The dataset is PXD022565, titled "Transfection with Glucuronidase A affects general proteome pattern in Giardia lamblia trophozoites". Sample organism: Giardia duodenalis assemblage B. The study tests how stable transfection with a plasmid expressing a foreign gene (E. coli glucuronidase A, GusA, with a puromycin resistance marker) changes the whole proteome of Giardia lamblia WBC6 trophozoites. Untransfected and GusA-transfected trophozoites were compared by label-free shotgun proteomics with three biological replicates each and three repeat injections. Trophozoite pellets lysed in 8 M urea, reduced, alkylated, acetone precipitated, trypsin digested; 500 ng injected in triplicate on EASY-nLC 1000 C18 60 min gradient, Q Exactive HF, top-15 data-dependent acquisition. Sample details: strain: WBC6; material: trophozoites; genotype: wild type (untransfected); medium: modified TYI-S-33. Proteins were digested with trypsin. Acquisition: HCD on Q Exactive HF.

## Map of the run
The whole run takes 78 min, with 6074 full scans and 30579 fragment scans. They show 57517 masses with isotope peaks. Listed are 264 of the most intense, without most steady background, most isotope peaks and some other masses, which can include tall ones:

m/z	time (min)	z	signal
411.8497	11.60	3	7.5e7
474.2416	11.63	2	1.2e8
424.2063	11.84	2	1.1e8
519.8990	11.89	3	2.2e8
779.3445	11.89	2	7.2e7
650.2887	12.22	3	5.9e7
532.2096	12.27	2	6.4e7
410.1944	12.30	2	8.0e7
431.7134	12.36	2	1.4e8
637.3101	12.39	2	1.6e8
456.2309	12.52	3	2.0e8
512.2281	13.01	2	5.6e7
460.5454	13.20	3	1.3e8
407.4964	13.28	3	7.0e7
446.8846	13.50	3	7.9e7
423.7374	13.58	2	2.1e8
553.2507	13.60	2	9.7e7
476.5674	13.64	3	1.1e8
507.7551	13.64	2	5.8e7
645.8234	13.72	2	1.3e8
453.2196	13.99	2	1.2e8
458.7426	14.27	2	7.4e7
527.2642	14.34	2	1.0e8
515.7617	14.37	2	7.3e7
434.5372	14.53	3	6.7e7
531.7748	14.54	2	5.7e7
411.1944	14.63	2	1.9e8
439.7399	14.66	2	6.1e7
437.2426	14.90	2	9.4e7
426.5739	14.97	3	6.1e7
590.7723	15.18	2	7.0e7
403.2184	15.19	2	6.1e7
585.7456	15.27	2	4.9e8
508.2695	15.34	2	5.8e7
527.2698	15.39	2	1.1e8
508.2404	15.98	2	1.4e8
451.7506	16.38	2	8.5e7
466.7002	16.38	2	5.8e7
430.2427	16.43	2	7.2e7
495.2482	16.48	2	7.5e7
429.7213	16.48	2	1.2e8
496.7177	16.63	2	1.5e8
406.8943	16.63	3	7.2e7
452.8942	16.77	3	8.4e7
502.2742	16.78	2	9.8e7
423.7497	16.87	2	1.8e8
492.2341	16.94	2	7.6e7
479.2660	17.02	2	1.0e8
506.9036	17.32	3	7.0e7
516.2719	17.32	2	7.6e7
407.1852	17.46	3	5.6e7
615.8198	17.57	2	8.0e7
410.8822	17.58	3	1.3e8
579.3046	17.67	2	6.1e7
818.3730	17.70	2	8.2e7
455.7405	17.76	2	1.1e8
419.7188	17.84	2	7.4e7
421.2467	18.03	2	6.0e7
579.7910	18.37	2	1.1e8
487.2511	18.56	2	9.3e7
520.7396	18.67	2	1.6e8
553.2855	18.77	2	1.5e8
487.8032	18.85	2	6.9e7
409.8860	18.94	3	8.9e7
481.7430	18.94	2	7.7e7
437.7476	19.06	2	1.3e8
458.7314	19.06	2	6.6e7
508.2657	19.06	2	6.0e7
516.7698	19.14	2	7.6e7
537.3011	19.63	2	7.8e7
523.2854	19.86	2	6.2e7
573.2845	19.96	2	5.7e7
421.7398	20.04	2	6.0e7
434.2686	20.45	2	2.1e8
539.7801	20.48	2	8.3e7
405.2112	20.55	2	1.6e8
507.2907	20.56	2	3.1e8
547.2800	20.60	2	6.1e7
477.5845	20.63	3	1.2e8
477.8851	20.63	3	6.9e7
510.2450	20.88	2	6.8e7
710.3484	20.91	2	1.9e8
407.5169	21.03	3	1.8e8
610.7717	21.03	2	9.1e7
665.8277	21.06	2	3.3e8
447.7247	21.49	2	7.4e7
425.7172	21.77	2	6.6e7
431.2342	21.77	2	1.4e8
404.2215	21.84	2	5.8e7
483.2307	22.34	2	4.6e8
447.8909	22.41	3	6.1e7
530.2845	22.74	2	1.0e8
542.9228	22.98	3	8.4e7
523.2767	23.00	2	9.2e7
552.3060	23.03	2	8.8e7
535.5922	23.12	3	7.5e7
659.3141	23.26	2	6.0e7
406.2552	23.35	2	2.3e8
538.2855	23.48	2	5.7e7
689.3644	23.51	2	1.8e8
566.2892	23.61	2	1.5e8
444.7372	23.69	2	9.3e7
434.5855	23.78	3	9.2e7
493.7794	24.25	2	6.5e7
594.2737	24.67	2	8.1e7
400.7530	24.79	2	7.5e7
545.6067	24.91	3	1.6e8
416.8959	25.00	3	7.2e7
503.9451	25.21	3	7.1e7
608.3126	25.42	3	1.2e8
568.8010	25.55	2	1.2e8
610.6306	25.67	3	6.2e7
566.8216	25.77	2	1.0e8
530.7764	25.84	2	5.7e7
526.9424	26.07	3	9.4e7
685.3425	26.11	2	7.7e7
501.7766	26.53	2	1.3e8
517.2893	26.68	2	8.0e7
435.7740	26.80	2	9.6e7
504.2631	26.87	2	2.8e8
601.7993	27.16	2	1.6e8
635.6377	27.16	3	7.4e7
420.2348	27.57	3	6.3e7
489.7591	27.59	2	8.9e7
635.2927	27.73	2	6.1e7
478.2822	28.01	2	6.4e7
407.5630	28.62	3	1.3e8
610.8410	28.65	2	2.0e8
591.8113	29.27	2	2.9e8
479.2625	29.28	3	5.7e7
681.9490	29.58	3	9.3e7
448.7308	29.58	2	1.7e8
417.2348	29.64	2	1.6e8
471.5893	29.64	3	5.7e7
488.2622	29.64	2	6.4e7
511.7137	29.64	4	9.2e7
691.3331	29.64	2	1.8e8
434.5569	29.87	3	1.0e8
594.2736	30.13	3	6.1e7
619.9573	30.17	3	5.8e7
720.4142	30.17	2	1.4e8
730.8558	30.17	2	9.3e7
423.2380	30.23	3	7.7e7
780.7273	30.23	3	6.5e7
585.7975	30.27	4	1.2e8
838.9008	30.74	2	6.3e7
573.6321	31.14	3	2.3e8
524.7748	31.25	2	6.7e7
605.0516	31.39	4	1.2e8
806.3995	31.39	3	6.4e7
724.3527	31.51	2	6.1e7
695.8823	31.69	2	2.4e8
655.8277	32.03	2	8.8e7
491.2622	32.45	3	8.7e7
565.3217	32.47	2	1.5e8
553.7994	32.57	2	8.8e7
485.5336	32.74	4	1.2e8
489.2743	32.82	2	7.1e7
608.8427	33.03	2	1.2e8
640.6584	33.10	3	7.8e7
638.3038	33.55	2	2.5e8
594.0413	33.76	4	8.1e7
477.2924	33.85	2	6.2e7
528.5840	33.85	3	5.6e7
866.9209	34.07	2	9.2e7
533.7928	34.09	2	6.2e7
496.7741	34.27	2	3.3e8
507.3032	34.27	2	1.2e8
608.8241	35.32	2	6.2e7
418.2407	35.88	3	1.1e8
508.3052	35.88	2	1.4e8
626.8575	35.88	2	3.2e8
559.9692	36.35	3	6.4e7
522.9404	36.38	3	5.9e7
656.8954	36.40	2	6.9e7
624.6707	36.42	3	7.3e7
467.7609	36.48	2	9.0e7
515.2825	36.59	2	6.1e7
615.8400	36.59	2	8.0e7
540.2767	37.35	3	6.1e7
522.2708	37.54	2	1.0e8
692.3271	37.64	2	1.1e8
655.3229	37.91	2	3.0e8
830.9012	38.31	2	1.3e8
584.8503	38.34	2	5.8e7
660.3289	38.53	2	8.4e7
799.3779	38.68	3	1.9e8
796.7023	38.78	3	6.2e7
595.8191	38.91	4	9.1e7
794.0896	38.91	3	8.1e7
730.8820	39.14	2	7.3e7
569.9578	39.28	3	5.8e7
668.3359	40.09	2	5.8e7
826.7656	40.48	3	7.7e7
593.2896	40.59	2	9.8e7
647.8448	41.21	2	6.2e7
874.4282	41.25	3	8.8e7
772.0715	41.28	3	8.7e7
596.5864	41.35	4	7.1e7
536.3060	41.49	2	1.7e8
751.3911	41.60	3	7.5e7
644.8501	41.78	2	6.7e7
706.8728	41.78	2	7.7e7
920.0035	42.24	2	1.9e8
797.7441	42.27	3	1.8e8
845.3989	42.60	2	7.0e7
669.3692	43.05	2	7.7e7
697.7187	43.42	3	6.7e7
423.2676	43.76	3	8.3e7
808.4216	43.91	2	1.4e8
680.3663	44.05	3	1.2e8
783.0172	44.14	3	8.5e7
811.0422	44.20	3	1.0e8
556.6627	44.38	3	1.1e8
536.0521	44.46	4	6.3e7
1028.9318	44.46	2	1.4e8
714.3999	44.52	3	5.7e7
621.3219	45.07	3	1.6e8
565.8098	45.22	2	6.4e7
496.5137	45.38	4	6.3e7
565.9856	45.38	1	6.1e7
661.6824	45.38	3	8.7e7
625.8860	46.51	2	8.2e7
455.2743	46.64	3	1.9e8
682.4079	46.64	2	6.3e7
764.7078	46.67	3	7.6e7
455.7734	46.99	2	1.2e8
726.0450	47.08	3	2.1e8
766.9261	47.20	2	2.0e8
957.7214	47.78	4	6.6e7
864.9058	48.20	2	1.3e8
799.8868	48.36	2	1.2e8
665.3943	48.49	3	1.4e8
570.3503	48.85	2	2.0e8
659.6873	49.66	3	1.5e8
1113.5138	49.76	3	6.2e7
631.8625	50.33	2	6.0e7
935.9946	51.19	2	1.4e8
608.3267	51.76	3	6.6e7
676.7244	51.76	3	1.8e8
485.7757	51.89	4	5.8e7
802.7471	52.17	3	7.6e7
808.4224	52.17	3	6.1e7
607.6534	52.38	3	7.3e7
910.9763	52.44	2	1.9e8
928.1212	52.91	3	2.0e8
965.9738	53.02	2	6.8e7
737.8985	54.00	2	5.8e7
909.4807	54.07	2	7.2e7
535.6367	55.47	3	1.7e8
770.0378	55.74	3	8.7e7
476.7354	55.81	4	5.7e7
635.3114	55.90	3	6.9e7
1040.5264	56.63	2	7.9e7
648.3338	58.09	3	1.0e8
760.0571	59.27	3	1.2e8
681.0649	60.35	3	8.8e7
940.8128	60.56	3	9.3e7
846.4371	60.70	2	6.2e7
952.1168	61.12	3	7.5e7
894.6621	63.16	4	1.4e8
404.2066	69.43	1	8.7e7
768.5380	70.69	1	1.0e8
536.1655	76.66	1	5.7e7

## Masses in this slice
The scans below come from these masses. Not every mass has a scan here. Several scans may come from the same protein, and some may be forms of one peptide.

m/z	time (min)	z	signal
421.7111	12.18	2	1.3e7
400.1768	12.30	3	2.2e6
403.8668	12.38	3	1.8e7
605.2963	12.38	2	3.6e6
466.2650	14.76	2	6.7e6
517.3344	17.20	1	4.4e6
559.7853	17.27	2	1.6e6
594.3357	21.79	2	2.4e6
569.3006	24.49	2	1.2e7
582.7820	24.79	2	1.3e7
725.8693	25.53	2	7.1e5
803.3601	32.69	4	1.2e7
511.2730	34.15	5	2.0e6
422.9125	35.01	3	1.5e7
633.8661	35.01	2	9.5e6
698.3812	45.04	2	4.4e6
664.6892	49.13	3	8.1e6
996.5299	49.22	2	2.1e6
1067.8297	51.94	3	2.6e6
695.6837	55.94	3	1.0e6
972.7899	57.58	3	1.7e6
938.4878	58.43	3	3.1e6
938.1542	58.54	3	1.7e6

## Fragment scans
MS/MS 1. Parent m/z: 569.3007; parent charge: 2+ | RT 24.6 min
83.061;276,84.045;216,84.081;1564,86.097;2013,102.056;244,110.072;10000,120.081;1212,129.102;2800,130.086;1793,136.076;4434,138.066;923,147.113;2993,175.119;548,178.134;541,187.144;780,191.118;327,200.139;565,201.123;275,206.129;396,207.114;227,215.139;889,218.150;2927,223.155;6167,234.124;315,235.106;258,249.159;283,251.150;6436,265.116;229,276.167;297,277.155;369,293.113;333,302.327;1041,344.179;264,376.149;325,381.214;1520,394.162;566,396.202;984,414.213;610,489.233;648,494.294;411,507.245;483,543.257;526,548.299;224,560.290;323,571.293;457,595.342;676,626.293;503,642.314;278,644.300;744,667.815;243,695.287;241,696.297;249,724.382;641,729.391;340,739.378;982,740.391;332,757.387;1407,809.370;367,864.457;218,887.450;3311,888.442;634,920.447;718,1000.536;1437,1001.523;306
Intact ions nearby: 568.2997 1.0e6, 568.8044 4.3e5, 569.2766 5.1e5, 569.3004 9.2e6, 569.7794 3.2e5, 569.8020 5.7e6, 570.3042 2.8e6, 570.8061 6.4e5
Assignments: y1 147.11 | y2 218.15 | y3 381.21 | y4 494.29 | y5 595.34 | y6 724.38 | y7 887.45 | y8 1000.54 | b2 251.15 | b3 414.21 | b4 543.26 | b5 644.30 | b6 757.39 | b7 920.45 | y1-H2O 129.10 | y1-NH3 130.09 | y2-H2O 200.14 | y2-NH3 201.12 | b3-H2O 396.20 | b5-H2O 626.29 | b6-H2O 739.38 | a2 223.16 | a6 729.39 | precursor-H2O^2 560.29 | TL-CO internal 187.14 | YA-CO internal 207.11 | TL internal 215.14 | YA internal 235.11 | LY-CO internal 249.16 | YE-CO internal 265.12 | LY internal 277.16 | YE internal 293.11 | ETL internal 344.18 | YET-H2O internal 376.15 | YET internal 394.16 | LYET internal 507.25 | immonium E-H2O 84.05 | immonium K-NH3 84.08 | immonium L/I 86.10 | immonium E 102.06 | immonium H 110.07 | immonium Y 136.08
Top hit: HLYETLYAK
Confidence: 99%

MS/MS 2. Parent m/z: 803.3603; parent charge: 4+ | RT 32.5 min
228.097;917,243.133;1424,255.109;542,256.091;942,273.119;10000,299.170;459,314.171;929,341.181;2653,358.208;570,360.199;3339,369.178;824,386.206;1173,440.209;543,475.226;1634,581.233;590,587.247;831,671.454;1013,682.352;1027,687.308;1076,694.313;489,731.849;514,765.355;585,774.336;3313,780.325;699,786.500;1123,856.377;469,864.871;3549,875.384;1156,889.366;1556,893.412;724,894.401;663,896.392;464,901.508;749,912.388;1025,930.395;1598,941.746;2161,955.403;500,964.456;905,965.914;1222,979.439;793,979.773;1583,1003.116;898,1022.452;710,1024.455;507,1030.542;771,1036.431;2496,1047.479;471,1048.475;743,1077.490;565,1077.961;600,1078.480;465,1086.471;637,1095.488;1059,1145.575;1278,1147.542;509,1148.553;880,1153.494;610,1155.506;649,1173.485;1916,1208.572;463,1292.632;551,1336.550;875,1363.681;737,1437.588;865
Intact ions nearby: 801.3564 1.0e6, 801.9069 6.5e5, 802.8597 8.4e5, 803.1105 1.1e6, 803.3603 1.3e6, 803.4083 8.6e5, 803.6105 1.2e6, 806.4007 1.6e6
Assignments: -
Top hit: unassigned
Several fragments fit a peptide of similar m/z: SNALAQGEEHQLAMPGHTYHFDSPDDQGR/4 at m/z 802.86, with b3 273.12 | y3 360.20 | b4 386.21 | y4 475.23 | y6 687.31 | y7 774.34 | y8 889.37 | y9 1036.43 | y10 1173.49 | y11 1336.55

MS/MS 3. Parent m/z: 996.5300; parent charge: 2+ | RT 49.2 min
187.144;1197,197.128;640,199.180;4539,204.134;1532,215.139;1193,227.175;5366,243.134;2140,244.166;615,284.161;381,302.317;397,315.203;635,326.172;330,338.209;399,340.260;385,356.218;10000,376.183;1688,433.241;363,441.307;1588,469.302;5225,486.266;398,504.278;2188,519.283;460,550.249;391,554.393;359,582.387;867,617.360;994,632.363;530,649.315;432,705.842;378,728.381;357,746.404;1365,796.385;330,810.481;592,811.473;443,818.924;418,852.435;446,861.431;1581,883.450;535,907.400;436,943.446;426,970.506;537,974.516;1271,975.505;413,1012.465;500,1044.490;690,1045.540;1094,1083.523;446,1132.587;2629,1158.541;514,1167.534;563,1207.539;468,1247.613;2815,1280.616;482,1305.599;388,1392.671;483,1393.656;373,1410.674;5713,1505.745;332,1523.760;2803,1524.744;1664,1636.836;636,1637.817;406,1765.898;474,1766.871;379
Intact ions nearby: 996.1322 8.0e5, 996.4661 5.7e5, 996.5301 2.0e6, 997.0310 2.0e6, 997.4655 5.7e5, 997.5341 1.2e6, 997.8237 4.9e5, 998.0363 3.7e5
Assignments: y2 204.13 | y4 376.18 | y5 504.28 | y6 617.36 | y7 746.40 | y8 861.43 | y9 974.52 | y11 1132.59 | y12 1247.61 | y13 1410.67 | y13^2 705.84 | y14 1523.76 | y15 1636.84 | y15^2 818.92 | y16 1765.90 | y16^2 883.45 | b2 227.18 | b3 356.22 | b4 469.30 | b5 582.39 | y5-H2O 486.27 | y13-H2O 1392.67 | y13-NH3 1393.66 | y14-H2O 1505.75 | b3-H2O 338.21 | a2 199.18 | a4 441.31 | a5 554.39 | IE-CO internal 215.14 | IE internal 243.13 | EIIY internal 519.28
Top hit: LIEIIYDSAIDEIKGDGK
Confidence: 99%

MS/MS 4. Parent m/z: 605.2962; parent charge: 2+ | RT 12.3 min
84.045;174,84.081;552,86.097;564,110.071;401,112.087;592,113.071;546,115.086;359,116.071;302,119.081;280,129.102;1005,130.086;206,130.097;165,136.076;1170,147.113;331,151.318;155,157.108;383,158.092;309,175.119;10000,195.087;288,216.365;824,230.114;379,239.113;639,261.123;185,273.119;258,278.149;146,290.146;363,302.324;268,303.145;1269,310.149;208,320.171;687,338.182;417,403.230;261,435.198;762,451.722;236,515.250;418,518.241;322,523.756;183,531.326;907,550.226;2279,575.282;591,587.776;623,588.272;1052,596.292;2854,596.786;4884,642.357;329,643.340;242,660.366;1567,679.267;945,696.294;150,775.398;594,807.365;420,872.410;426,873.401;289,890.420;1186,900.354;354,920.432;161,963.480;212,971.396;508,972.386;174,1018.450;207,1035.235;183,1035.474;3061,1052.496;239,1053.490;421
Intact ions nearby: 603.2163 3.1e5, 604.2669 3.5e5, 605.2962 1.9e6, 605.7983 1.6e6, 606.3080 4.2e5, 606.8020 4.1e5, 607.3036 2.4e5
Assignments: y1 175.12 | y2 290.15 | y3 403.23 | y4 531.33 | y5 660.37 | y6 775.40 | y7 890.42 | b2 320.17 | b3 435.20 | b4 550.23 | b5 679.27 | b6 807.37 | b8 1035.47 | b8^2 518.24 | y1-H2O 157.11 | y1-NH3 158.09 | y2-NH3 273.12 | y5-H2O 642.36 | y5-NH3 643.34 | y7-H2O 872.41 | y7-NH3 873.40 | y8-NH3^2 515.25 | b2-NH3 303.15 | b7-H2O^2 451.72 | b8-NH3 1018.45 | precursor-H2O^2 596.29 | precursor-NH3^2 596.79 | immonium E-H2O 84.05 | immonium K-NH3 84.08 | immonium L/I 86.10 | immonium R-NH3 112.09 | immonium Y 136.08
Top hit: YRDDEKIDR
Confidence: 99%

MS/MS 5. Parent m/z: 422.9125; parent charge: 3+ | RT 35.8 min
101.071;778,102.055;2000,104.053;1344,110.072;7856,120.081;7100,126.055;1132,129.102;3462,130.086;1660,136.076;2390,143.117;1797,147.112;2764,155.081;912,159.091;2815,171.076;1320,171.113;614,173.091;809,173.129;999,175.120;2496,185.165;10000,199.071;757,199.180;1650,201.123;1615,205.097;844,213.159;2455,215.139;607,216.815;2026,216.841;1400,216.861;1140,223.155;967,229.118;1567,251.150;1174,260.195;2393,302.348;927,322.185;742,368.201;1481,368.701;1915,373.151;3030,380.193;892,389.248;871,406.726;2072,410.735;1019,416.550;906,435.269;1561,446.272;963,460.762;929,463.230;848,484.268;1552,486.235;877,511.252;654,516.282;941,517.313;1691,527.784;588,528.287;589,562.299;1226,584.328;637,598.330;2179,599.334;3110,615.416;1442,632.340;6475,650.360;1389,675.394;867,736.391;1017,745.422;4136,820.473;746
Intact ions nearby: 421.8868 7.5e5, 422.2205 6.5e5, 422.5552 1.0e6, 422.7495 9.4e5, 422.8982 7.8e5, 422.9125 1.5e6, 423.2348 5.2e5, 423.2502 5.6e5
Assignments: y1 147.11 | y4 463.23 | y5 562.30 | y6 675.39 | y7^2 406.73 | y9^2 527.78 | y10^2 584.33 | b2 213.16 | y1-H2O 129.10 | y1-NH3 130.09 | a2 185.17 | LEH internal 380.19 | immonium Q 101.07 | immonium E 102.06 | immonium M 104.05 | immonium H 110.07 | y9^2+i 528.29
Top hit: VLLEHIVGMQK
Confidence: 99%

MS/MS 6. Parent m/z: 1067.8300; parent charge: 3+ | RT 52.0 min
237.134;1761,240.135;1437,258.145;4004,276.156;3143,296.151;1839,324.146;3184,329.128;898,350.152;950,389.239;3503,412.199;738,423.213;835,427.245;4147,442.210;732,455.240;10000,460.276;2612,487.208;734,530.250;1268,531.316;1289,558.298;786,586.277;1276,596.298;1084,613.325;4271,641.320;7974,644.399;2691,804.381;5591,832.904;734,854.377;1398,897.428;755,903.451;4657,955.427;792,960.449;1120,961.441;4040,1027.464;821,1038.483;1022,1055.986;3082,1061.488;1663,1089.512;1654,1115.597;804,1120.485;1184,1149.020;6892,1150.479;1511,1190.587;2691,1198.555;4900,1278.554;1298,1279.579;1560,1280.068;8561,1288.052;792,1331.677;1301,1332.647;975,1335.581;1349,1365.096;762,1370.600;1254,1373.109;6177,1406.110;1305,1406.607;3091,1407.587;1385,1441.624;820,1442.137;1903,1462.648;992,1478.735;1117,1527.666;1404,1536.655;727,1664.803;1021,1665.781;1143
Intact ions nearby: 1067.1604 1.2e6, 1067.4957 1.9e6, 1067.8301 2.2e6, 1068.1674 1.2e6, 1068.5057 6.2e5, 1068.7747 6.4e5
Assignments: -
Top hit: no peptide assigned

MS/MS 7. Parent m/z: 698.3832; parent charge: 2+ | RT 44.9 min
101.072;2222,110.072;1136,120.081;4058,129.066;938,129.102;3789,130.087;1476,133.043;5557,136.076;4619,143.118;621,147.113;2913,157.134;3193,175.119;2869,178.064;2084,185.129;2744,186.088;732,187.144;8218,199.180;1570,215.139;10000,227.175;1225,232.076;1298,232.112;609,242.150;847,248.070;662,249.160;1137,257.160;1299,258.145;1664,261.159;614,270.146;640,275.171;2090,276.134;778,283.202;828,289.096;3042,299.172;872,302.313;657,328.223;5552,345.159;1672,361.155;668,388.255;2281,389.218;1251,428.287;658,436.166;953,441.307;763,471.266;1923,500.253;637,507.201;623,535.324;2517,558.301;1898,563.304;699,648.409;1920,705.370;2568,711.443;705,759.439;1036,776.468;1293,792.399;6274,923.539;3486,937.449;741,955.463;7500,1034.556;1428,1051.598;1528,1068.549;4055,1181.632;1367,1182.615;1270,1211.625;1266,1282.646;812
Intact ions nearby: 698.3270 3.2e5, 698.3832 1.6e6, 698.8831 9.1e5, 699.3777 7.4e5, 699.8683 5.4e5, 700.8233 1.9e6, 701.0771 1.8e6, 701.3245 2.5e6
Assignments: y1 175.12 | y4 471.27 | y5 558.30 | y6 705.37 | y7 792.40 | y8 955.46 | y9 1068.55 | y10 1181.63 | b2 215.14 | b3 328.22 | b4 441.31 | y8-H2O 937.45 | a2 187.14 | LL-CO internal 199.18 | LL internal 227.18 | immonium Q 101.07 | immonium F 120.08 | immonium Y 136.08
Top hit: TLLLYSFSPAQR
Confidence: 99%

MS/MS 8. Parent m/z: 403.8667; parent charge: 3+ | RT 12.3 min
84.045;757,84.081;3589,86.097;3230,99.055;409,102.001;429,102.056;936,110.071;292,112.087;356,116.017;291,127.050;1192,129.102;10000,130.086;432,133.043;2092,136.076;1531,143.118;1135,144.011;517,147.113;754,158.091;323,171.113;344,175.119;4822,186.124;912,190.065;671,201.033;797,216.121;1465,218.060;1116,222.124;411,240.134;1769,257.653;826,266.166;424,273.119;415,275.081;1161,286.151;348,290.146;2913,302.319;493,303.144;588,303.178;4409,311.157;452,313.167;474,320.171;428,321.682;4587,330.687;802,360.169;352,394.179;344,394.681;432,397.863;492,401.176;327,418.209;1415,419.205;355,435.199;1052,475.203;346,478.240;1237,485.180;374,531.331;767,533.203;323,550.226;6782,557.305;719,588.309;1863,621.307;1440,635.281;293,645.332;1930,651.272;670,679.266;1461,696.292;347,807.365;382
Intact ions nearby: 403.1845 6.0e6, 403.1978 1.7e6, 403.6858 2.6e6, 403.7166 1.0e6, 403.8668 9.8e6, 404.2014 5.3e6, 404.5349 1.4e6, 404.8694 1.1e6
The same neutral mass as scan 4, at another charge and at about the same time. The peaks in common include scan 4's b2, b3, b4, b5, b6, y1 and y2.
Assignments: y1 175.12 | y2 290.15 | y4^2 266.17 | y5^2 330.69 | b2 320.17 | b3 435.20 | b4 550.23 | b5 679.27 | b6 807.37 | y1-NH3 158.09 | y2-NH3 273.12 | y4-NH3^2 257.65 | y5-H2O^2 321.68 | b2-NH3 303.14 | b4-NH3 533.20 | a5 651.27 | precursor-H2O^3 397.86 | immonium E-H2O 84.05 | immonium K-NH3 84.08 | immonium L/I 86.10 | immonium E 102.06 | immonium R-NH3 112.09 | immonium Y 136.08
Top hit: YRDDEKIDR
Confidence: 99%

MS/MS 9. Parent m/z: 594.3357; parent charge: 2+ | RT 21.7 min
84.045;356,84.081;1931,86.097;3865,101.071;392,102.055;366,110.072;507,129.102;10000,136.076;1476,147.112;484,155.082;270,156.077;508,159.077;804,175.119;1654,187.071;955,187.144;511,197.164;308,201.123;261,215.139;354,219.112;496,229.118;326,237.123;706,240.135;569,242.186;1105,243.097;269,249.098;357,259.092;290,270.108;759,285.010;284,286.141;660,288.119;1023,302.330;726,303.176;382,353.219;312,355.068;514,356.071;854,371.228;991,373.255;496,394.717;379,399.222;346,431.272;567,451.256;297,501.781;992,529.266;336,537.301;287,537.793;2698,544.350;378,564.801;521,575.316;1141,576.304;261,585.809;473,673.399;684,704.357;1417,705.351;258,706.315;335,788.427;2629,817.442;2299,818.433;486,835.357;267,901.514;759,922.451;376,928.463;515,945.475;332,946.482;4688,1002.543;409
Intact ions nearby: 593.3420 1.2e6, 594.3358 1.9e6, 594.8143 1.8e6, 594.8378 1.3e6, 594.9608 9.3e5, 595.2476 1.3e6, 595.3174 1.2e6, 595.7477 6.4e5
Assignments: y1 175.12 | y3 373.26 | y5 575.32 | y6 704.36 | y7 817.44 | y8 946.48 | y9^2 537.79 | b2 242.19 | b3 371.23 | b3-H2O 353.22 | immonium E-H2O 84.05 | immonium K-NH3 84.08 | immonium L/I 86.10 | immonium E 102.06
Top hit: IKELESDVVR
Confidence: 99%
Further peaks fit a co-eluting peptide: DATIDELKQR/2 at m/z 594.81, with b2 187.07 | b3 288.12 | y2 303.18 | y3 431.27 | y5 673.40 | y6 788.43 | y7 901.51

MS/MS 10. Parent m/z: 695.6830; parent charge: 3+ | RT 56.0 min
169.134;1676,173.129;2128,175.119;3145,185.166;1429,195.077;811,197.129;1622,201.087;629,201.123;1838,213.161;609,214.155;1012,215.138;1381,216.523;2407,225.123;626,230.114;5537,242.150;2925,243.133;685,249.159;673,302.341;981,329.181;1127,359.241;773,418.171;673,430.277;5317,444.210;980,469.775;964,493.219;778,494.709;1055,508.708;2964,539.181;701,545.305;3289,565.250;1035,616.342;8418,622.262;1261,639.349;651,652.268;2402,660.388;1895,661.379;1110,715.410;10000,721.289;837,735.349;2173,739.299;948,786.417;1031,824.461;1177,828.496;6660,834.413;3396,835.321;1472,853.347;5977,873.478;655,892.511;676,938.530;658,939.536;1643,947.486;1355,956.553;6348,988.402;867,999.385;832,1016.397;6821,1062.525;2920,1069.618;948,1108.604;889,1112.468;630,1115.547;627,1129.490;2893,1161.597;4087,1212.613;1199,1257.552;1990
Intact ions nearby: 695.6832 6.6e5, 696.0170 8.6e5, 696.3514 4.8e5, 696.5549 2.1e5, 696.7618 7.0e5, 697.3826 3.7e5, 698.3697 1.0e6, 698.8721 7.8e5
Assignments: y1 175.12 | y3 359.24 | y4 430.28 | y5 545.31 | y6 616.34 | y7 715.41 | y8 828.50 | y9 956.55 | b5 539.18 | b6 652.27 | b7 739.30 | b8 853.35 | b9 1016.40 | b9^2 508.71 | b10 1129.49 | b10^2 565.25 | b11 1257.55 | b13^2 735.35 | y9-NH3 939.54 | y9-H2O^2 469.78 | b7-H2O 721.29 | b8-H2O^2 418.17 | b9-NH3 999.39 | b10-NH3 1112.47 | IS-CO internal 173.13 | IV-CO internal 185.17 | IS internal 201.12 | IV internal 213.16 | LQ-CO internal 214.16 | LQ internal 242.15
Top hit: NGHDDISNYLQIVADAAIR
Confidence: 99%

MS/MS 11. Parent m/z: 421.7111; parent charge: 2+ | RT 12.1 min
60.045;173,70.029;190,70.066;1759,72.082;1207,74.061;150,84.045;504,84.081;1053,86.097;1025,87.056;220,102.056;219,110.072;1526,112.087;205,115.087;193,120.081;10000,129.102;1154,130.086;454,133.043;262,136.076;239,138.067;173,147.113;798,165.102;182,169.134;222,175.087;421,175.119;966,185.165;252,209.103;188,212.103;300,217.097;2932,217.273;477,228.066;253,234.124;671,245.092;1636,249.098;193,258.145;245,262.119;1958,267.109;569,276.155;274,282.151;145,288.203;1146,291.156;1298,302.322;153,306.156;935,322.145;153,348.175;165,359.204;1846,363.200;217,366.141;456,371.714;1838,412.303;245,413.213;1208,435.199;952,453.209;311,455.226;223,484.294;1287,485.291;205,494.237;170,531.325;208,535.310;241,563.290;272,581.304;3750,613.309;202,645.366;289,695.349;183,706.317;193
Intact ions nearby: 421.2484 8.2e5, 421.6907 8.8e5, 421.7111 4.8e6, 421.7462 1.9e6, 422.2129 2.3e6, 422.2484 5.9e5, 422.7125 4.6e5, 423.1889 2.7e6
Assignments: y1 147.11 | y2 276.16 | y3 413.21 | y5 581.30 | y5^2 291.16 | y6 695.35 | y6^2 348.18 | b2 262.12 | y1-H2O 129.10 | y1-NH3 130.09 | y2-H2O 258.15 | y5-H2O 563.29 | y5-H2O^2 282.15 | b2-NH3 245.09 | a2 234.12 | AH internal 209.10 | NP internal 212.10 | HE-H2O internal 249.10 | HE internal 267.11 | PAH internal 306.16 | PAHE internal 435.20 | immonium P 70.07 | immonium E-H2O 84.05 | immonium K-NH3 84.08 | immonium N 87.06 | immonium E 102.06 | immonium H 110.07 | immonium F 120.08
Top hit: FNPAHEK
Confidence: 99%

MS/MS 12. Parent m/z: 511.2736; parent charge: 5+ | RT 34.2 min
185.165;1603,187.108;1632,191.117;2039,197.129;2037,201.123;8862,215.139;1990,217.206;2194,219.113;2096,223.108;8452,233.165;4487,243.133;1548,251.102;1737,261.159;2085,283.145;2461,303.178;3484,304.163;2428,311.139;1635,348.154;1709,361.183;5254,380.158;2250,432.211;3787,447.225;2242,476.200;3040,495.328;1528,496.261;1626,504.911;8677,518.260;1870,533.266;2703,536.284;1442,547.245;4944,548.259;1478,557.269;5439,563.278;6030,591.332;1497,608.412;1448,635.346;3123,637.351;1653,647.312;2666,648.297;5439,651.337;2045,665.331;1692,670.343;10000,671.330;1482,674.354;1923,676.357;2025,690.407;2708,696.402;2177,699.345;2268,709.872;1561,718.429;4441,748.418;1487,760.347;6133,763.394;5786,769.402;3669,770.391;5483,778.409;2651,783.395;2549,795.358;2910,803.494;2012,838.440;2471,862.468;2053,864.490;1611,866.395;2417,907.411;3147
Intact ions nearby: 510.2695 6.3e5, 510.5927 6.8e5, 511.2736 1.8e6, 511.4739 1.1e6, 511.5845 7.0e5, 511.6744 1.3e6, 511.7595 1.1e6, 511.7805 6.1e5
Assignments: -
Top hit: not identified

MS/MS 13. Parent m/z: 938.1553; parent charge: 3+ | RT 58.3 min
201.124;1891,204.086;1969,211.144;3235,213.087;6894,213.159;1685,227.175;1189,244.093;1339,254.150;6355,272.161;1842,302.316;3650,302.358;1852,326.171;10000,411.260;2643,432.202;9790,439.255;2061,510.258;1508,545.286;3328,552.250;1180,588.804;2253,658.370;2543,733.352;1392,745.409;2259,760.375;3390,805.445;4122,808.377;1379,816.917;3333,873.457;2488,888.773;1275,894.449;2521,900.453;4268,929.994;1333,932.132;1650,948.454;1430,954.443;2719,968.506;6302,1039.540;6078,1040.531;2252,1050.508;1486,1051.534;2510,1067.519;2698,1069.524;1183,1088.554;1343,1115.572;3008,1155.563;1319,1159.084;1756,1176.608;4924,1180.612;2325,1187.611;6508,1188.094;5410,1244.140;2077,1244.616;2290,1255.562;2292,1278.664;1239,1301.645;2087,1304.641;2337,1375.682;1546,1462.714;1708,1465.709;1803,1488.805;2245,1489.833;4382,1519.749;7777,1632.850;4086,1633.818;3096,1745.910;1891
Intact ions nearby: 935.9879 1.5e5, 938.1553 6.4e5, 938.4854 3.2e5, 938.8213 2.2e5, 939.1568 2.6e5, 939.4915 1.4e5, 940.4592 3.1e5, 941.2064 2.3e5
Assignments: y3 432.20 | y4 545.29 | y5 658.37 | y6 805.45 | y7 968.51 | y8 1039.54 | y9 1176.61 | y9^2 588.80 | y10 1304.64 | y11 1375.68 | y12 1462.71 | y13 1519.75 | y13^2 760.38 | y14 1632.85 | y14^2 816.92 | y15 1745.91 | y15^2 873.46 | y16^2 929.99 | y18^2 1051.53 | y20^2 1115.57 | y21^2 1159.08 | y22^2 1187.61 | y23^2 1244.14 | y24^2 1301.65 | y25^3 900.45 | b2 211.14 | b3 326.17 | b4 439.26 | b10 954.44 | b11 1067.52 | b12 1180.61 | b9-NH3 808.38 | b11-NH3 1050.51 | b21-NH3^2 1069.52 | a4 411.26 | precursor-H2O^3 932.13 | PD internal 213.09 | LI internal 227.18 | NE internal 244.09
Top hit: LPDLGSGANELIIGSAQHAYFLLPC[Carbamidomethyl]R
Confidence: 99%

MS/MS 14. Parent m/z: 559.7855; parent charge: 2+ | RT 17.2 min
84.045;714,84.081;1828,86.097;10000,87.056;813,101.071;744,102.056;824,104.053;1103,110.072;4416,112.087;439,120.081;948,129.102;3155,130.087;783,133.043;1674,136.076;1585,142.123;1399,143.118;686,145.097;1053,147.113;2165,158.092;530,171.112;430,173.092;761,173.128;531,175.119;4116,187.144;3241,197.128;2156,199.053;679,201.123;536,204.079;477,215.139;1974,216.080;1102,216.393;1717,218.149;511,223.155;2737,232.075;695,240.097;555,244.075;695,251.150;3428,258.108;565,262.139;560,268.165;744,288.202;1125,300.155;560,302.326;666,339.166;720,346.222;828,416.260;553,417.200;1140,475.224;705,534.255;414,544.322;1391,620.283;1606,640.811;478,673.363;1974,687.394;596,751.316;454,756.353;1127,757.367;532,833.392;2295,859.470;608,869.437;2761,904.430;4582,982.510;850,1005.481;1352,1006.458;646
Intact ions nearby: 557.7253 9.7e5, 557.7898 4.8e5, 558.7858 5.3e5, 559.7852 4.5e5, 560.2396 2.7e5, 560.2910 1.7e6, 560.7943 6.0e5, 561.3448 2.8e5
Assignments: y1 175.12 | y2 288.20 | y3 416.26 | y4 544.32 | y5 673.36 | y6 833.39 | y6^2 417.20 | y7 904.43 | y8 1005.48 | b2 215.14 | y1-NH3 158.09 | b2-H2O 197.13 | b3-H2O 268.17 | a2 187.14 | TA-CO internal 145.10 | TA internal 173.09 | AC[Carbamidomethyl]-CO internal 204.08 | AC[Carbamidomethyl] internal 232.08 | EQ-H2O internal 240.10 | EQ internal 258.11 | immonium E-H2O 84.05 | immonium L/I 86.10 | immonium Q 101.07 | immonium E 102.06 | immonium R-NH3 112.09 | immonium C(cam) 133.04
Top hit: ITAC[Carbamidomethyl]EQQIR
Confidence: 99%

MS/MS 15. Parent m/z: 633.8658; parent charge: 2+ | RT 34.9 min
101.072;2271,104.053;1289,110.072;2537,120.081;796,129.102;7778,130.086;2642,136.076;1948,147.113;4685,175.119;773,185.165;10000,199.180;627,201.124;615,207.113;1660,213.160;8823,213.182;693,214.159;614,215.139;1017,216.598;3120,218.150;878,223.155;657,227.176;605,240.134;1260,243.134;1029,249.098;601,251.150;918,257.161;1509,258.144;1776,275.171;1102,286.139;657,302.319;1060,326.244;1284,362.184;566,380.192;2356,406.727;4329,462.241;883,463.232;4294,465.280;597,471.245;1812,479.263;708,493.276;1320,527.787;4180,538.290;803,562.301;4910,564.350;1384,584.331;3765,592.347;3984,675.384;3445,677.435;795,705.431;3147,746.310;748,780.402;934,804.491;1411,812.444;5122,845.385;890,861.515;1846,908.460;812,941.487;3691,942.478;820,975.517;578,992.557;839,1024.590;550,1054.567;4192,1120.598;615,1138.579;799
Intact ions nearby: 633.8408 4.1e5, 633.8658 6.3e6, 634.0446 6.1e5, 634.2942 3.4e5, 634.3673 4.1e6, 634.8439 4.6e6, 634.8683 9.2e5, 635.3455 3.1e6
The same neutral mass as scan 5, in a different charge state. The peaks in common include scan 5's b2, y1, y4, y5, y6, y7^2, y9^2 and y10^2.
Assignments: y1 147.11 | y2 275.17 | y4 463.23 | y5 562.30 | y6 675.38 | y7 812.44 | y7^2 406.73 | y8 941.49 | y8^2 471.25 | y9 1054.57 | y9^2 527.79 | y10^2 584.33 | b2 213.16 | b3 326.24 | b5 592.35 | b6 705.43 | b7 804.49 | b8 861.52 | b9 992.56 | y1-H2O 129.10 | y1-NH3 130.09 | y2-H2O 257.16 | y2-NH3 258.14 | y8-H2O^2 462.24 | a2 185.17 | a5 564.35 | a6 677.44 | LL-CO internal 199.18 | LE-CO internal 215.14 | HI-CO internal 223.16 | LL internal 227.18 | LE internal 243.13 | HI internal 251.15 | LEH-H2O internal 362.18 | LEH internal 380.19 | EHIV internal 479.26 | LLEH internal 493.28 | immonium Q 101.07 | immonium M 104.05 | immonium H 110.07
Top hit: VLLEHIVGMQK
Confidence: 99%

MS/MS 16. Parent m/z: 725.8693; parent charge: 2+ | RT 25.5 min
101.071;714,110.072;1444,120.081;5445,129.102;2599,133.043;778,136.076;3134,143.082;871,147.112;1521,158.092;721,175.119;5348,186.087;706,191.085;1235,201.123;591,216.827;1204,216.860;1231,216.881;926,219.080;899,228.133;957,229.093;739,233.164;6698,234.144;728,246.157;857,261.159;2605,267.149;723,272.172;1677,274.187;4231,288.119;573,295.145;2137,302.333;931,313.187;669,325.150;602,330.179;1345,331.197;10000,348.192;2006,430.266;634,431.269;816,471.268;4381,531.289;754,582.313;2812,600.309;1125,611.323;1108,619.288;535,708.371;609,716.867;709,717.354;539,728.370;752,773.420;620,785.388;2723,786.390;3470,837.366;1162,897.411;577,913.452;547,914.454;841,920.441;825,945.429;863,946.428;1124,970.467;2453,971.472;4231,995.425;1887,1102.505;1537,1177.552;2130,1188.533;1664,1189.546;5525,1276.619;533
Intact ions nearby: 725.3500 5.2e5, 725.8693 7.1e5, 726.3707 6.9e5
Assignments: y1 175.12 | y2 274.19 | y4 531.29 | y6 773.42 | y9^2 582.31 | b3 288.12 | b8 920.44 | b10 1177.55 | b11 1276.62 | y1-NH3 158.09 | precursor-H2O^2 716.87 | precursor-NH3^2 717.35 | immonium Q 101.07 | immonium Y 136.08
Top hit: ATDAYRLEQEVR
Confidence: 90%

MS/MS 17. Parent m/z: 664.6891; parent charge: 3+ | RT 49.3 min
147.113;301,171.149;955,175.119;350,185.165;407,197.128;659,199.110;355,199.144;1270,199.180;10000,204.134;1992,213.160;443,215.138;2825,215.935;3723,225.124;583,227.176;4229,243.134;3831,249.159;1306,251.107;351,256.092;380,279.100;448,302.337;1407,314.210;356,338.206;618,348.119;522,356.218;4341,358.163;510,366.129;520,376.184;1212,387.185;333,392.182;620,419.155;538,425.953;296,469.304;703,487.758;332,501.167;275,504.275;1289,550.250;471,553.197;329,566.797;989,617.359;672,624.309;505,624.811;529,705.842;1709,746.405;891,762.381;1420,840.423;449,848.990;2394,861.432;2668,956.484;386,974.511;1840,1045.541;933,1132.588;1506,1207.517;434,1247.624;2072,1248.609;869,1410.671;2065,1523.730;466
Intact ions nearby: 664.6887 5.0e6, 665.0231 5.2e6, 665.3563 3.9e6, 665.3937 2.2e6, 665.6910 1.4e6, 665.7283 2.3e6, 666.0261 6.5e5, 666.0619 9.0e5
Same neutral mass as scan 3, in a different charge state and at about the same time. Recurring here: scan 3's y6, y7, y8, y9, y11, y12, y13 and y13^2.
Assignments: y1 147.11 | y2 204.13 | y4 376.18 | y5 504.28 | y6 617.36 | y7 746.41 | y8 861.43 | y9 974.51 | y9^2 487.76 | y10 1045.54 | y11 1132.59 | y11^2 566.80 | y12 1247.62 | y12^2 624.31 | y13 1410.67 | y13^2 705.84 | y14^2 762.38 | b2 227.18 | b3 356.22 | b4 469.30 | b3-H2O 338.21 | a2 199.18 | IE-CO internal 215.14 | IE-H2O internal 225.12 | IE internal 243.13 | YD internal 279.10 | YDS-H2O internal 348.12 | IDE internal 358.16 | YDS internal 366.13 | DSAI internal 387.19 | IYD internal 392.18 | y12^2+i 624.81
Top hit: LIEIIYDSAIDEIKGDGK
Confidence: 99%

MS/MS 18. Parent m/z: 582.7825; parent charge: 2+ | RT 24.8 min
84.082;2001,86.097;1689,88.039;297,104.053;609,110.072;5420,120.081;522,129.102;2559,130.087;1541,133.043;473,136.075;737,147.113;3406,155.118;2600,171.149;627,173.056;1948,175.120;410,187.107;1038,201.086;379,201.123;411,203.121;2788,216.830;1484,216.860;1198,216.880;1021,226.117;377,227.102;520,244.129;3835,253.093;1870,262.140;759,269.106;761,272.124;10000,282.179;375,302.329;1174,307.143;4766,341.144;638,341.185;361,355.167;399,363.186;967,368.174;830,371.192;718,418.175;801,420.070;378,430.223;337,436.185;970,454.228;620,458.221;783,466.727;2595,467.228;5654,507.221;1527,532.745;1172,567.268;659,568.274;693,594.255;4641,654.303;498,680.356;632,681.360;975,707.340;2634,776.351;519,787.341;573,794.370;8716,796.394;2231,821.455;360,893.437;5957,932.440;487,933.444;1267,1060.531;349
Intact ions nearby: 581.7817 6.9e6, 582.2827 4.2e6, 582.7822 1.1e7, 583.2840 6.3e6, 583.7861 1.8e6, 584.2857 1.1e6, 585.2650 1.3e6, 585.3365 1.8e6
Assignments: y1 147.11 | y2 307.14 | y3 436.19 | y4 507.22 | y5 594.26 | y6 707.34 | y7 794.37 | y8 893.44 | b2 173.06 | b3 272.12 | b4 371.19 | b5 458.22 | y1-H2O 129.10 | y1-NH3 130.09 | y3-H2O 418.18 | a1 88.04 | a3 244.13 | VS internal 187.11 | AE internal 201.09 | SL internal 201.12 | immonium K-NH3 84.08 | immonium L/I 86.10 | immonium C(cam) 133.04
Top hit: DGVVSLSAEC[Carbamidomethyl]K
Confidence: 99%

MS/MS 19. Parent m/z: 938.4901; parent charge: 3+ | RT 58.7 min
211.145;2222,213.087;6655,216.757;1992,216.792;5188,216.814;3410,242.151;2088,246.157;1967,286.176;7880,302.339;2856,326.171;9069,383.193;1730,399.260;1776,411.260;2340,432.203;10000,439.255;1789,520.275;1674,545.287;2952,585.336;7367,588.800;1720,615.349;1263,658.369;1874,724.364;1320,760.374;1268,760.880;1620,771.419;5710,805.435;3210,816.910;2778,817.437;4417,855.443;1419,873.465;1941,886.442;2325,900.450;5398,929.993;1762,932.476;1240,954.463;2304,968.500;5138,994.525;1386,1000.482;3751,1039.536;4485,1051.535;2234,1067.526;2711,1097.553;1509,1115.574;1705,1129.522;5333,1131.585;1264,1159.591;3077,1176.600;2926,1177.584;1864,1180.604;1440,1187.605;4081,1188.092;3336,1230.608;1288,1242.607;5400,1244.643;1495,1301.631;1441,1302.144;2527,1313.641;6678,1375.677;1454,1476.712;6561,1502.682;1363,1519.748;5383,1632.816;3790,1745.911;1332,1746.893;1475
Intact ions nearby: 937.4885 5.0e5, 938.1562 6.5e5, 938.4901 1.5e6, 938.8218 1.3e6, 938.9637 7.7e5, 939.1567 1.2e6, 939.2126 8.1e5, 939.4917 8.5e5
Assignments: y3 432.20 | y4 545.29 | y5 658.37 | y6 805.44 | y7 968.50 | y8 1039.54 | y8^2 520.28 | y9 1176.60 | y9^2 588.80 | y11 1375.68 | y13 1519.75 | y13^2 760.37 | y14 1632.82 | y14^2 816.91 | y15 1745.91 | y15^2 873.47 | y16^2 929.99 | y17^2 994.53 | y18^2 1051.54 | y20^2 1115.57 | y22^2 1187.61 | b2 211.15 | b3 326.17 | b4 439.26 | b10 954.46 | b11 1067.53 | b12 1180.60 | y9-NH3 1159.59 | a4 411.26 | precursor-NH3^3 932.48 | PD internal 213.09 | PDLG internal 383.19 | y13^2+i 760.88
Top hit: LPDLGSGANELIIGSAQHAYFLLPC[Carbamidomethyl]R via the M+1 peak
Confidence: 99%

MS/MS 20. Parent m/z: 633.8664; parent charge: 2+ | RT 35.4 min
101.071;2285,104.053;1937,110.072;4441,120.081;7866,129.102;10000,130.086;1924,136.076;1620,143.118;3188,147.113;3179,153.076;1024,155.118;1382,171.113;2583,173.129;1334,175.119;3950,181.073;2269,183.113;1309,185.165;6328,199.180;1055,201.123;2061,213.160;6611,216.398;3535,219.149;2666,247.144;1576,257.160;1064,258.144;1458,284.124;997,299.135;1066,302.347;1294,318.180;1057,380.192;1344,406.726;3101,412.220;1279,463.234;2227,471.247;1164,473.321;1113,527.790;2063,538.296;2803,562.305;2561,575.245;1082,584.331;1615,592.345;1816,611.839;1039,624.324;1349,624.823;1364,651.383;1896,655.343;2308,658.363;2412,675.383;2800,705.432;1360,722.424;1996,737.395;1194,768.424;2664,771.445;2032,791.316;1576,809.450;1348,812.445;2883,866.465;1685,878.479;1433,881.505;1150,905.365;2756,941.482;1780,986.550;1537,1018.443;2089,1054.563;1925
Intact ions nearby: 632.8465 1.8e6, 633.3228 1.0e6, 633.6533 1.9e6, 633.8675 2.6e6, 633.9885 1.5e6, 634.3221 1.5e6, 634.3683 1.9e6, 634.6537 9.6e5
The same precursor as scan 15. Shared peaks include that scan's y6, y7, y7^2, y8, y8^2, y9, y9^2 and y10^2.
Assignments: y1 147.11 | y4 463.23 | y5 562.31 | y6 675.38 | y7 812.45 | y7^2 406.73 | y8 941.48 | y8^2 471.25 | y9 1054.56 | y9^2 527.79 | y10^2 584.33 | b2 213.16 | b5 592.35 | b6 705.43 | y1-H2O 129.10 | y1-NH3 130.09 | y2-H2O 257.16 | y2-NH3 258.14 | y6-NH3 658.36 | a2 185.17 | LEH internal 380.19 | immonium Q 101.07 | immonium M 104.05 | immonium H 110.07
Top hit: VLLEHIVGMQK
Confidence: 99%
Further peaks fit a co-eluting peptide: DLKPSNLLLNSEC[Carbamidomethyl]HMK/3 at m/z 633.65, with y4 575.25 | b6 655.34 | b7 768.42 | y6 791.32 | b8 881.51 | y7 905.37 | y8 1018.44

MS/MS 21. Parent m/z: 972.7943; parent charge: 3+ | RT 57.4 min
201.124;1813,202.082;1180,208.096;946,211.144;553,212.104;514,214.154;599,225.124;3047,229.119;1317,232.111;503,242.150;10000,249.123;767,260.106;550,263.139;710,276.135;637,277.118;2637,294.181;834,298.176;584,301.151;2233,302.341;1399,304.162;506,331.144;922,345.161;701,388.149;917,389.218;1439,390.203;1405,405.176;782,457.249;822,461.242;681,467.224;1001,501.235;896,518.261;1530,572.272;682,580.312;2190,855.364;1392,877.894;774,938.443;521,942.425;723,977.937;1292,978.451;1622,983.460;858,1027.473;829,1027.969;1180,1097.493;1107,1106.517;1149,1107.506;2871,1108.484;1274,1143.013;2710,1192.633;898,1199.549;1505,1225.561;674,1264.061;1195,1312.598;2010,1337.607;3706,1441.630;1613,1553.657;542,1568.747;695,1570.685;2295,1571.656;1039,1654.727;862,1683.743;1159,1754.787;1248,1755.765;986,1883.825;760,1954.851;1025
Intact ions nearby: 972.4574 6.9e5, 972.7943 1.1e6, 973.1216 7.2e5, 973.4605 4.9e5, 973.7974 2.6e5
Assignments: y2 304.16 | y3 467.22 | y4 580.31 | y6 855.36 | y7 983.46 | y8 1097.49 | y9 1225.56 | y10 1312.60 | y11 1441.63 | y12 1570.69 | y13 1683.74 | y14 1754.79 | y14^2 877.89 | y15 1883.83 | y15^2 942.43 | y16 1954.85 | y16^2 977.94 | y17^2 1027.47 | y18^2 1107.51 | y19^2 1143.01 | y20^2 1199.55 | y21^2 1264.06 | y22^2 1337.61 | b2 242.15 | b3 389.22 | b4 518.26 | y12-NH3 1553.66 | b2-NH3 225.12 | b4-NH3 501.24 | a2 214.15 | DL-CO internal 201.12 | DL internal 229.12 | C[Carbamidomethyl]V-CO internal 232.11 | FE-CO internal 249.12 | C[Carbamidomethyl]V internal 260.11 | QF internal 276.14 | FE internal 277.12 | AC[Carbamidomethyl]V internal 331.14 | LAC[Carbamidomethyl] internal 345.16 | FEL internal 390.20 | QFE internal 405.18 | FELA internal 461.24 | y17^2+i 1027.97
Top hit: LQFELAC[Carbamidomethyl]VAEALEESQNKC[Carbamidomethyl]DLYER via the M+1 peak
Confidence: 99%

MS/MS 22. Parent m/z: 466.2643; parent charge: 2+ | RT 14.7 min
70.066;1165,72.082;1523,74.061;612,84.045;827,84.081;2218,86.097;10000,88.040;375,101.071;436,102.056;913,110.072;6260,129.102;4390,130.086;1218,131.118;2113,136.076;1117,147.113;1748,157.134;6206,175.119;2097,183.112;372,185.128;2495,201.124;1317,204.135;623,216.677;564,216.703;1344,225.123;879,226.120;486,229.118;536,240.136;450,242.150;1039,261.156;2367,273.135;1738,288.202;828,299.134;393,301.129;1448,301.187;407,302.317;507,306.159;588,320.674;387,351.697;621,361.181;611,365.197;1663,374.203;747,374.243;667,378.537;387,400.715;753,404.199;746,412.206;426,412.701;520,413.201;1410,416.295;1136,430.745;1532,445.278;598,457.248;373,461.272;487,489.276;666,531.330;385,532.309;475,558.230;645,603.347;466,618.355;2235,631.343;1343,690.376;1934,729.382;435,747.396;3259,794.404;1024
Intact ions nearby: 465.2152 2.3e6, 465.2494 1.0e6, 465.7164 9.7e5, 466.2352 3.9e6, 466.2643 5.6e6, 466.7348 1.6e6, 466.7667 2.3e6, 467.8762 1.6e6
Assignments: y1 147.11 | y2 261.16 | y3 374.24 | y4 461.27 | y5 532.31 | y6 603.35 | y7 690.38 | b2 242.15 | y1-H2O 129.10 | y1-NH3 130.09 | y8-H2O^2 400.72 | b2-NH3 225.12 | a3 301.19 | immonium Q-NH3 84.05 | immonium K-NH3 84.08 | immonium L/I 86.10 | immonium Q 101.07
Top hit: LQSAASINK
Confidence: 99%

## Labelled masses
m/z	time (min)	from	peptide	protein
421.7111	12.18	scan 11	FNPAHEK	LSU ribosomal protein L19E (A0A132NR80)
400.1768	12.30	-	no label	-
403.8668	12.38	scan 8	YRDDEKIDR	LSU ribosomal protein L19E (A0A132NR80)
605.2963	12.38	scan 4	YRDDEKIDR	LSU ribosomal protein L19E (A0A132NR80)
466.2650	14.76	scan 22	LQSAASINK	-
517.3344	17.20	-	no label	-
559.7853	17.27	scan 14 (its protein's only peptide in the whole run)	ITAC[Carbamidomethyl]EQQIR	Uncharacterized protein (A0A132NQK7) (rests on one peptide)
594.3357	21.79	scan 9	IKELESDVVR	-
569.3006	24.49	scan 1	HLYETLYAK	LSU ribosomal protein L19E (A0A132NR80)
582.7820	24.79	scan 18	DGVVSLSAEC[Carbamidomethyl]K	-
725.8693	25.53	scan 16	ATDAYRLEQEVR	-
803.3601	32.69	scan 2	no label	-
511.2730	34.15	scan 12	no label	-
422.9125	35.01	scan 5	VLLEHIVGMQK	LSU ribosomal protein L19E (A0A132NR80)
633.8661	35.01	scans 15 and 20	VLLEHIVGMQK	LSU ribosomal protein L19E (A0A132NR80)
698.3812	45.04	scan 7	TLLLYSFSPAQR	-
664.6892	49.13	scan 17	LIEIIYDSAIDEIKGDGK	-
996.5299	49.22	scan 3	LIEIIYDSAIDEIKGDGK	-
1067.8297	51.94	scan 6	no label	-
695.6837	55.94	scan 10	NGHDDISNYLQIVADAAIR	-
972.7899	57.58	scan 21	LQFELAC[Carbamidomethyl]VAEALEESQNKC[Carbamidomethyl]DLYER via the M+1 peak	-
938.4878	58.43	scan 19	LPDLGSGANELIIGSAQHAYFLLPC[Carbamidomethyl]R via the M+1 peak	-
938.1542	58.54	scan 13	LPDLGSGANELIIGSAQHAYFLLPC[Carbamidomethyl]R	-

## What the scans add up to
- Scans 1, 4, 5, 8, 11, 15 and 20: 4 peptides of LSU ribosomal protein L19E (QR46_3505, A0A132NR80). These scans cover residues 24-30, 109-126 and 137-147 of its 195 residues.